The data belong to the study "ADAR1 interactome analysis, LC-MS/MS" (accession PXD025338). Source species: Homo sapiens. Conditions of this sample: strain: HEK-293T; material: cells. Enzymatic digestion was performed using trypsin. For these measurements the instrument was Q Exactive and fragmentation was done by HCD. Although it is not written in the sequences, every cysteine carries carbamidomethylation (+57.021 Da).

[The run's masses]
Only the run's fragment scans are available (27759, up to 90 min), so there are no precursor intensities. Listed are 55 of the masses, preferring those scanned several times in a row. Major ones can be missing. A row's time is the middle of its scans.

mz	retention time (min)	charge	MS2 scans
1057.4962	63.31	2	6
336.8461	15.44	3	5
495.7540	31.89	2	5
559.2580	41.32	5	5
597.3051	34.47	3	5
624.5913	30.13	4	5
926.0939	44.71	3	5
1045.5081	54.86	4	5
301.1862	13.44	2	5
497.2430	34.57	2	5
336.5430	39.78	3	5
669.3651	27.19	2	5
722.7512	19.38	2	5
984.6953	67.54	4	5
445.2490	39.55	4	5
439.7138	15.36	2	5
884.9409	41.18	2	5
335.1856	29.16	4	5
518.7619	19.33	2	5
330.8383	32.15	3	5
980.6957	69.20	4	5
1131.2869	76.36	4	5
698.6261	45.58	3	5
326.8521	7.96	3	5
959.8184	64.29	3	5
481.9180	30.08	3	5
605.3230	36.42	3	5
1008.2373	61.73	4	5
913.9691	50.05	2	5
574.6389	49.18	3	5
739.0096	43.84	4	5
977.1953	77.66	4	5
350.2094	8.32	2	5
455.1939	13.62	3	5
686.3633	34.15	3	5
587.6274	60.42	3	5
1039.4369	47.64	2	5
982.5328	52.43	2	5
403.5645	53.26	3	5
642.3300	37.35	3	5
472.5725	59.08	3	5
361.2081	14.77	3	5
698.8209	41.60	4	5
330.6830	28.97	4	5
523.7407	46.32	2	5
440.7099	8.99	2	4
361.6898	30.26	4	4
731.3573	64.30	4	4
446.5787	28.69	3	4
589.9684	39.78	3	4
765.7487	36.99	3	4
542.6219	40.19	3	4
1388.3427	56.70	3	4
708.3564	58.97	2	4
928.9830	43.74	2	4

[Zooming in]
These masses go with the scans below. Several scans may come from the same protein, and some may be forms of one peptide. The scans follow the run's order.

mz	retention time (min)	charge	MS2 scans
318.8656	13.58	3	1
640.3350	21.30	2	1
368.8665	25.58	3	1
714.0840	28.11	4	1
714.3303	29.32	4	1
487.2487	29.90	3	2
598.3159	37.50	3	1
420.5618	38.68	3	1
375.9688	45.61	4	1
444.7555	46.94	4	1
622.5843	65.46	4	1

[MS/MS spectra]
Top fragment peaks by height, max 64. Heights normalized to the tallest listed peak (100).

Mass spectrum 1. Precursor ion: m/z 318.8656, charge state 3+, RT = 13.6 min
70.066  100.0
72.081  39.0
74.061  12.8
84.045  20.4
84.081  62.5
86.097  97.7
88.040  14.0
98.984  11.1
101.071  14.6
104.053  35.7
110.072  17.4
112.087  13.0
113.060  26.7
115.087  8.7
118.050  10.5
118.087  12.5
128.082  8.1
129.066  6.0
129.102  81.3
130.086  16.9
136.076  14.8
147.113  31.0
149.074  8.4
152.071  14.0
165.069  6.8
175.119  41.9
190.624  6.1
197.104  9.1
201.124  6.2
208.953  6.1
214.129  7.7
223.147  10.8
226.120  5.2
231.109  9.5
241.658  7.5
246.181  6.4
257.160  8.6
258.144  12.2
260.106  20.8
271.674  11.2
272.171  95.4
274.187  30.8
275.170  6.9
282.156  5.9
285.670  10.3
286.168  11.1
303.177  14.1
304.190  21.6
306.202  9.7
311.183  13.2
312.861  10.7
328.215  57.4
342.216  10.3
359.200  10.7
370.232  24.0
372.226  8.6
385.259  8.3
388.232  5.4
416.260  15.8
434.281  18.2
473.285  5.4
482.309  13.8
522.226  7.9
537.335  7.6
Top candidate: SKRTPLPR 99%
Protein: UPF0488 protein C8orf33 (C8orf33, Q9H7E9)
Peak labels: P immonium 70.066, T immonium 74.061, K-NH3 immonium 84.081, L/I immonium 86.097, R-NH3 immonium 112.087, y1 175.119, y4 2+ 241.658, y2 272.171, b5 2+ 285.670, precursor-H2O 3+ 312.861, b6 2+ 342.216, y6 2+ 370.232, y3 385.259, y7 2+ 434.281, b4 473.285, y4 482.309

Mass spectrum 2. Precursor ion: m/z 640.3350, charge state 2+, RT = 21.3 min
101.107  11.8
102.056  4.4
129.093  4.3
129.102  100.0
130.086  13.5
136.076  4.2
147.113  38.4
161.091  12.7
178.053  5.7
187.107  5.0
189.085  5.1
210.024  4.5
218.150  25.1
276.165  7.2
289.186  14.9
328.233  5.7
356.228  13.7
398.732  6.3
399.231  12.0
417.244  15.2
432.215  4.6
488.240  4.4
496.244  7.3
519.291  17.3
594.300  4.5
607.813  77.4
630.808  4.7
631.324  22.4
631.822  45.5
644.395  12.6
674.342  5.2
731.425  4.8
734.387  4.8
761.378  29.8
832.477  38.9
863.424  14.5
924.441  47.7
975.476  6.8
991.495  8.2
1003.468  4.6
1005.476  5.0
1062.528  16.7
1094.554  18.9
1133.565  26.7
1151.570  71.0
Top candidate: KGGLYSQEQAAK 99%
Protein: Guanine nucleotide-binding protein-like 3-like protein (GNL3L, Q9NVN8)
Peak labels: a1 101.107, E immonium 102.056, y1-H2O 129.102, y1-NH3 130.086, Y immonium 136.076, y1 147.113, y2 218.150, y3 289.186, a4 328.233, b4 356.228, y4-H2O 399.231, y4 417.244, b8 2+ 432.215, b9 2+ 496.244, b5 519.291, precursor-H2O 2+ 631.324, precursor-NH3 2+ 631.822, y6 674.342, b7 734.387, y7 761.378, b8 863.424, y8 924.441, b10 1062.528, y10 1094.554, b11 1133.565, y11 1151.570

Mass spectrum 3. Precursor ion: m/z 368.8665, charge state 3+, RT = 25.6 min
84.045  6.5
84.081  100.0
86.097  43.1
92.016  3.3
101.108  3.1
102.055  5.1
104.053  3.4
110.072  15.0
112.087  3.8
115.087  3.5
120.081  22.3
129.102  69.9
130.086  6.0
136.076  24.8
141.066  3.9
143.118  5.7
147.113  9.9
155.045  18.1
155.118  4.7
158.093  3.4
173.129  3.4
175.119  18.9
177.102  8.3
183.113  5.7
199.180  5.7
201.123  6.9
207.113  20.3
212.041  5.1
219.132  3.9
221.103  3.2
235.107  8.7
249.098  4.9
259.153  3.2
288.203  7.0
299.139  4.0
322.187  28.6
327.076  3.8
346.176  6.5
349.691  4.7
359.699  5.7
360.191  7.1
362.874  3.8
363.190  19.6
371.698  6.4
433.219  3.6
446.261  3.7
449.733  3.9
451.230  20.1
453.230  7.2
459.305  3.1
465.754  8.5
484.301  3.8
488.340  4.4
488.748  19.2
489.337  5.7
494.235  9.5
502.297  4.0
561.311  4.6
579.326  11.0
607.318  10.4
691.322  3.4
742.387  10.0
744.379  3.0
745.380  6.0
Top candidate: KAYYKEFR 99%
Protein: Guanine nucleotide-binding protein-like 3-like protein (GNL3L, Q9NVN8)
Peak labels: E-H2O immonium 84.045, K-NH3 immonium 84.081, a1 101.108, E immonium 102.055, R-NH3 immonium 112.087, F immonium 120.081, Y immonium 136.076, y1-NH3 158.093, y1 175.119, b2-NH3 183.113, y2 322.187, b3-NH3 346.176, precursor-NH3 3+ 363.190, y5 2+ 371.698, y3-H2O 433.219, y3 451.230, y6 2+ 453.230, y7 2+ 488.748, y4-H2O 561.311, y4 579.326, y5 742.387

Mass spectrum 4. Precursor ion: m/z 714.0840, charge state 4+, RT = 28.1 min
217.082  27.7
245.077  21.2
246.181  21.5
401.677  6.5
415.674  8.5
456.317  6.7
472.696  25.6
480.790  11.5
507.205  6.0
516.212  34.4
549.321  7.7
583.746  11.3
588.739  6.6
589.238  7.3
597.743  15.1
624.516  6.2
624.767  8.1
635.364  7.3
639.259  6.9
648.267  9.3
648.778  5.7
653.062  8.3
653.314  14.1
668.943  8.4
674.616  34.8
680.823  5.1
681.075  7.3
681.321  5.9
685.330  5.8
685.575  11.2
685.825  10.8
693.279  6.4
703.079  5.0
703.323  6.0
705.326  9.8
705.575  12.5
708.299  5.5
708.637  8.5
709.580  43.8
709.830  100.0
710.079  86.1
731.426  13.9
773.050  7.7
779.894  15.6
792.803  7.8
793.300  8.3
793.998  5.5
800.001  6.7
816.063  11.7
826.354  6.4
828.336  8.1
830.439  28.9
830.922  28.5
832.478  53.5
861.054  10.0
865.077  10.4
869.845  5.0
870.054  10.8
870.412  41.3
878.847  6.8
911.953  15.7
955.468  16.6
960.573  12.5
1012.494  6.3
Top candidate: DEYERHNSYTCEATHKTSTSPIVK 99%
Peak labels: a2 217.082, b2 245.077, y2 246.181, b6 2+ 415.674, y4 456.317, b7 2+ 472.696, y9 2+ 480.790, b8-H2O 2+ 507.205, b8 2+ 516.212, y10 2+ 549.321, b9-H2O 2+ 588.739, b9-H2O 2+ M+1 589.238, b9 2+ 597.743, y12 2+ 635.364, b10-H2O 2+ 639.259, b10 2+ 648.267, y22 4+ 653.062, y22 4+ M+1 653.314, b16 3+ 674.616, y23 4+ 685.330, b5 693.279, b17 3+ 708.299, b17 3+ M+1 708.637, precursor-H2O 4+ 709.580, precursor-NH3 4+ 709.830, precursor-NH3 4+ M+1 710.079, y7 731.426, y20 3+ 773.050, y14 2+ 779.894, b12 2+ 792.803, b12 2+ M+1 793.300, b20 3+ 800.001, y21 3+ 816.063, y8 832.478, b14-H2O 2+ 869.845, b22 3+ 870.054, y22 3+ 870.412, b14 2+ 878.847, y16 2+ 911.953, y17 2+ 955.468, y9 960.573, y18 2+ 1012.494

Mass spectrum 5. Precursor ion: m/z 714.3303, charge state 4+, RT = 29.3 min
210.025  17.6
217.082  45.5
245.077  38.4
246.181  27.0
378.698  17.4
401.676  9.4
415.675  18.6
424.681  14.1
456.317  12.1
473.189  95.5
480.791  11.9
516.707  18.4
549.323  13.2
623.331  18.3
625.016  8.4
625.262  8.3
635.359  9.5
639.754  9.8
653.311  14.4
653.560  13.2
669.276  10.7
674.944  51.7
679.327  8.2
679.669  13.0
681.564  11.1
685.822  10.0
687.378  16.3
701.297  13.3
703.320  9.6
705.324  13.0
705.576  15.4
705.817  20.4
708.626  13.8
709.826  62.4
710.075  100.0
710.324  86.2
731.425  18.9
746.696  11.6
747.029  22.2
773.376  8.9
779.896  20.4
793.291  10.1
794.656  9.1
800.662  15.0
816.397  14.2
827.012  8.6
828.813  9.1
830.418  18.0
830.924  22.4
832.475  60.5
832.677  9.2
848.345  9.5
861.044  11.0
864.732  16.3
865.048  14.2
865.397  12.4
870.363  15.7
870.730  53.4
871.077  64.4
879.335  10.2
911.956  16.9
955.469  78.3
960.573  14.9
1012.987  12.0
Relative to scan 4, the neutral mass is about 0.99 Da heavier. Recurring here: scan 4's y8, y9, y9 2+, y10 2+, y12 2+, y14 2+, y16 2+ and y17 2+. Moved by the same mass, divided by the ion's charge: scan 4's b7 2+ to 473.189, b8 2+ to 516.707, b12 2+ to 793.291, b14 2+ to 879.335, b16 3+ to 674.944.
Top candidate: DEYERHN[Deamidated]SYTCEATHKTSTSPIVK 98%
Peak labels: a2 217.082, b2 245.077, y2 246.181, b6 2+ 415.675, y4 456.317, b7 2+ 473.189, y9 2+ 480.791, b8 2+ 516.707, y10 2+ 549.323, y12 2+ 635.359, b10-H2O 2+ 639.754, y22 4+ 653.311, y22 4+ M+1 653.560, b16 3+ 674.944, b17 3+ 708.626, precursor-H2O 4+ 709.826, precursor-NH3 4+ 710.075, precursor-NH3 4+ M+1 710.324, y7 731.425, y20 3+ 773.376, y14 2+ 779.896, b12 2+ 793.291, y21 3+ 816.397, b13 2+ 828.813, y15 2+ 830.418, y15 2+ M+1 830.924, y8 832.475, b21 3+ 832.677, b22 3+ 870.363, b14 2+ 879.335, y16 2+ 911.956, y17 2+ 955.469, y9 960.573, y18 2+ 1012.987

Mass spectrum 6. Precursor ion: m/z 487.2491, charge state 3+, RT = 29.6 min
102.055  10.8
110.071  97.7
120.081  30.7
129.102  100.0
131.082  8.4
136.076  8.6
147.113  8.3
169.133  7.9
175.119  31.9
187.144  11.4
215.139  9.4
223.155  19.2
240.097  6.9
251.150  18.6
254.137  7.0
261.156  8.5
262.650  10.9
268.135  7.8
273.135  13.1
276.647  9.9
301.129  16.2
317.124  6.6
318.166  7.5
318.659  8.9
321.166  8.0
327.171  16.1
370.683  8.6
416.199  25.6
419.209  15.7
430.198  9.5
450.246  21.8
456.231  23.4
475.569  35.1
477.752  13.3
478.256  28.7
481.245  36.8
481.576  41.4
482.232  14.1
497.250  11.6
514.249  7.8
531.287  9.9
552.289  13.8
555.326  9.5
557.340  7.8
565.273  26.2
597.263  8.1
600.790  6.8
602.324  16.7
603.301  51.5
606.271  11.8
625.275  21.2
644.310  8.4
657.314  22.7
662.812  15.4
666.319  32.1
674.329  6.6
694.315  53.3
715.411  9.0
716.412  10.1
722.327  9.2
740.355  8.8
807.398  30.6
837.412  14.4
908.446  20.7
Top candidate: KGQTHTLEDFQR 99%
Protein: 3-hydroxyacyl-CoA dehydrogenase type-2 (HSD17B10, Q99714)
Peak labels: E immonium 102.055, H immonium 110.071, F immonium 120.081, y1 175.119, int TL-CO 187.144, int TL 215.139, b5-NH3 2+ 268.135, b5 2+ 276.647, b6-H2O 2+ 318.166, b6-NH3 2+ 318.659, b6 2+ 327.171, y3 450.246, precursor-H2O 3+ 481.245, precursor-NH3 3+ 481.576, y8-H2O 2+ 514.249, b5 552.289, y4 565.273, y11-H2O 2+ 657.314, y11 2+ 666.319, y5 694.315, y6 807.398, y7 908.446

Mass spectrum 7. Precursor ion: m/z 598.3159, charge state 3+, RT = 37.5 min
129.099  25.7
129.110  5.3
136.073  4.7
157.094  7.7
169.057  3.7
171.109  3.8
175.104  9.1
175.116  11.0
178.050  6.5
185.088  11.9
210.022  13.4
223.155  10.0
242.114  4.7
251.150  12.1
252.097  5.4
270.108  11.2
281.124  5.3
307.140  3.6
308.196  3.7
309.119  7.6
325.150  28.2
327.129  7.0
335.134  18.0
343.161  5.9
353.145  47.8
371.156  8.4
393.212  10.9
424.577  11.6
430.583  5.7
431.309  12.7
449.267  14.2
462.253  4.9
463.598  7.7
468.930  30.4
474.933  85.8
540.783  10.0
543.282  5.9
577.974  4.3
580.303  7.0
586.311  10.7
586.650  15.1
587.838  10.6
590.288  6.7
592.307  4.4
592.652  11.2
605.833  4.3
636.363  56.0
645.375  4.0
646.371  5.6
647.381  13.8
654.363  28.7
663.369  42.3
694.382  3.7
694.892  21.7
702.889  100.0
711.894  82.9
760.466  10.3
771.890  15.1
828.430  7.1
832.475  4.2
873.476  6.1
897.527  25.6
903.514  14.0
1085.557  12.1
Top candidate: HLAEEKPDGLINEATR 90%
Protein: Zinc-regulated GTPase metalloprotein activator 1B (ZNG1B, Q8IUF1)
Peak labels: y1 175.116, a2 223.155, b2 251.150, y10 2+ 543.282, y5 590.288, precursor-H2O 3+ 592.307, y14 2+ 771.890, y15 2+ 828.430, y8 873.476, y10 1085.557

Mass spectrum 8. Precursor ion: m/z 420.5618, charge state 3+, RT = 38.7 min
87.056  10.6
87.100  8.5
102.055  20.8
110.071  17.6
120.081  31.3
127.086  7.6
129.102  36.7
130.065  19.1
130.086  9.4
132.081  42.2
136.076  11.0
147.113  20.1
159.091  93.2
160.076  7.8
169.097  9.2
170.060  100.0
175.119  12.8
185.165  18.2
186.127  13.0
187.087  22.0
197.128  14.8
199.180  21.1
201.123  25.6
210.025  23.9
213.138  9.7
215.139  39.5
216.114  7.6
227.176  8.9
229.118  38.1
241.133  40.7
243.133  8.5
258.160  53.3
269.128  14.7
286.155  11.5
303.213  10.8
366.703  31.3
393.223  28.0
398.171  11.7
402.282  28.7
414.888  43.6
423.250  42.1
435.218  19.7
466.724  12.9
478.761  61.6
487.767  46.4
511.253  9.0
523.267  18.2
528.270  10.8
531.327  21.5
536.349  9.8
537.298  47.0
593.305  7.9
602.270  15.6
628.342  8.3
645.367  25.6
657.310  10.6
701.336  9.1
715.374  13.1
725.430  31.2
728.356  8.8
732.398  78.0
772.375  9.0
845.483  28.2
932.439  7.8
Top candidate: WVEISNEVRK 99%
Protein: Nucleolar transcription factor 1 (UBTF, P17480)
Peak labels: N immonium 87.056, E immonium 102.055, y1-H2O 129.102, y1-NH3 130.086, y1 147.113, W immonium 159.091, int IS 201.123, int EI-CO 215.139, int VE 229.118, int EI 243.133, a2 258.160, b2 286.155, y2 303.213, y6 2+ 366.703, y3 402.282, precursor-NH3 3+ 414.888, y7 2+ 423.250, y8-H2O 2+ 478.761, y8 2+ 487.767, y4 531.327, y9 2+ 537.298, y5-NH3 628.342, y5 645.367, y6-NH3 715.374, y6 732.398, y7 845.483

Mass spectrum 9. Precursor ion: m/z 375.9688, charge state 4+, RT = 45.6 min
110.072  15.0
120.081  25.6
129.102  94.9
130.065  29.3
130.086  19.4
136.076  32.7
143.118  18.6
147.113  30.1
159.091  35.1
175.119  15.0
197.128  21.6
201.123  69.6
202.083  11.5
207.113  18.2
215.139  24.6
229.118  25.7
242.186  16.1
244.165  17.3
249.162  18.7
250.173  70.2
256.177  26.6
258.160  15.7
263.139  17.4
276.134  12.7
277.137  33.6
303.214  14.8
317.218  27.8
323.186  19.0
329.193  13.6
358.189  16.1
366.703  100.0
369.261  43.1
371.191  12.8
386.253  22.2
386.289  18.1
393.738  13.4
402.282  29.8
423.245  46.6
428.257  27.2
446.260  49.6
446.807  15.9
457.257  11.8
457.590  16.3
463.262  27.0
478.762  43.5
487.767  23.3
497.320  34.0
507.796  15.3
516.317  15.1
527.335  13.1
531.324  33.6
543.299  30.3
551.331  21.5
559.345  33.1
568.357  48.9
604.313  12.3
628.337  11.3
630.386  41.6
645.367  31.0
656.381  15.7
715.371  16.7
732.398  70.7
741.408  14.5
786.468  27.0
Against scan 8, the neutral mass is about 241.18 Da heavier. Shared peaks include that scan's y2, y3, y4, y5, y6, y6 2+, y7 2+ and y8 2+. Shifted by that mass: scan 8's b2 to 527.335 (b4 here).
Top candidate: LKWVEISNEVRK 99%
Protein: Nucleolar transcription factor 1 (UBTF, P17480)
Peak labels: y1-H2O 129.102, y1-NH3 130.086, y1 147.113, W immonium 159.091, b2 242.186, y2 303.214, y5 2+ 323.186, y6-NH3 2+ 358.189, y6 2+ 366.703, y3 402.282, y7 2+ 423.245, y11 3+ 463.262, y8-H2O 2+ 478.762, y8 2+ 487.767, b4 527.335, y4 531.324, y5-NH3 628.337, y5 645.367, b5 656.381, y6-NH3 715.371, y6 732.398
Probably co-isolated: RVLQALEGLK (3+), giving b2 256.177, y3 317.218, b3 369.261, y4 446.260, b4 497.320, y5 559.345, b5 568.357, y6 630.386

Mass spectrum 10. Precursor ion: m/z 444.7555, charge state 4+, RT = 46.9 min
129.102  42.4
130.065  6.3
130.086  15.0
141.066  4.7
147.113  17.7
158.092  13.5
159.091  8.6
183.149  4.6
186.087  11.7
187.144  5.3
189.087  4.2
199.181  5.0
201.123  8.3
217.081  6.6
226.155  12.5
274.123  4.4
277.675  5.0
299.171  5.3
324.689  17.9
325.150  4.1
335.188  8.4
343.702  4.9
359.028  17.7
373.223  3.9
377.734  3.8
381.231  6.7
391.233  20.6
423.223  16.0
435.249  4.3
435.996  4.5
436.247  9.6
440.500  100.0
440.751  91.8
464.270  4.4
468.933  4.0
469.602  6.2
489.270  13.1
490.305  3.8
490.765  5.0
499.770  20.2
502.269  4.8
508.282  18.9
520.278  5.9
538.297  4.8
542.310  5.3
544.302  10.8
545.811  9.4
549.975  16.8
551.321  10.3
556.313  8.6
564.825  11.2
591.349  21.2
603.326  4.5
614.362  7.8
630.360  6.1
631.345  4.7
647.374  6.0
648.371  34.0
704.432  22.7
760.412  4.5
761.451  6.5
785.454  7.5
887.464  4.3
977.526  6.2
Top candidate: no confident match

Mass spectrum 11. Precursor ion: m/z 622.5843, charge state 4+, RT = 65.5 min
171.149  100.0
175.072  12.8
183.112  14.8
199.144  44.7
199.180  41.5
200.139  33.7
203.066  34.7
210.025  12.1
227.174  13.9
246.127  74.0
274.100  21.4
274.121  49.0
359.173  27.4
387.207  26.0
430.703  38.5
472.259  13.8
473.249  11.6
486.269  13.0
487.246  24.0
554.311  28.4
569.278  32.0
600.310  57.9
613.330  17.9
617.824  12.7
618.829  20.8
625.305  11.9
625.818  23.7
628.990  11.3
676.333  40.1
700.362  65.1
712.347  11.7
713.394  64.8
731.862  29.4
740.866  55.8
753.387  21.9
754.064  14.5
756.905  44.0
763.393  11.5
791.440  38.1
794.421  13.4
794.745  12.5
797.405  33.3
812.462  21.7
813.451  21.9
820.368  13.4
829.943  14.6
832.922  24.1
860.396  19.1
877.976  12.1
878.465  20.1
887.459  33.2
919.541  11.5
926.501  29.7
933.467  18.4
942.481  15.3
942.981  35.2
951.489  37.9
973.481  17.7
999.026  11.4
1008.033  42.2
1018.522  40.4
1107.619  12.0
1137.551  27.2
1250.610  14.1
Top candidate: NLHHTQELLYESTKDFLQLR selected as M+2 90%
Protein: Coiled-coil domain-containing protein 77 (CCDC77, Q9BR77)
Peak labels: a2 200.139, b7 2+ 430.703, b8 2+ 487.246, y9 2+ 554.311, precursor-NH3 4+ 617.824, y10 2+ 618.829, y11 2+ 700.362, y18 3+ 753.387, y12 2+ 756.905, y6 791.440, y13 2+ 813.451, b7 860.396, y14 2+ 877.976, y7 919.541, b8 973.481, y9 1107.619
Probably co-isolated: VVCLIQNGSFKEALNVINTHTK (4+), giving b2 199.144, b3 359.173, b4 472.259, y4 486.269, y5 600.310, y6 713.394, y7 812.462, y8 926.501

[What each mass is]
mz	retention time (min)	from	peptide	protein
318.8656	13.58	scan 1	SKRTPLPR	C8orf33
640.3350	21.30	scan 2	KGGLYSQEQAAK	GNL3L
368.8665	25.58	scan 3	KAYYKEFR	GNL3L
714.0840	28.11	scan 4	DEYERHNSYTCEATHKTSTSPIVK	-
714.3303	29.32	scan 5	DEYERHN[Deamidated]SYTCEATHKTSTSPIVK	-
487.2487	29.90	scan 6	KGQTHTLEDFQR	HSD17B10
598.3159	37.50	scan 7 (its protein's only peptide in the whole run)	HLAEEKPDGLINEATR	ZNG1B (rests on one peptide)
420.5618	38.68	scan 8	WVEISNEVRK	UBTF
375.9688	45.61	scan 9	LKWVEISNEVRK	UBTF
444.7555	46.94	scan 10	unknown	-
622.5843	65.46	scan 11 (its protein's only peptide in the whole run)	NLHHTQELLYESTKDFLQLR selected as M+2	CCDC77 (rests on one peptide)

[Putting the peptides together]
- Scans 2 and 3: 2 peptides of Guanine nucleotide-binding protein-like 3-like protein (GNL3L, Q9NVN8). These scans cover residues 122-129 and 375-386 of its 582 residues.
- Scans 8 and 9: 2 peptides of Nucleolar transcription factor 1 (UBTF, P17480). These scans cover residues 70-81 of its 764 residues.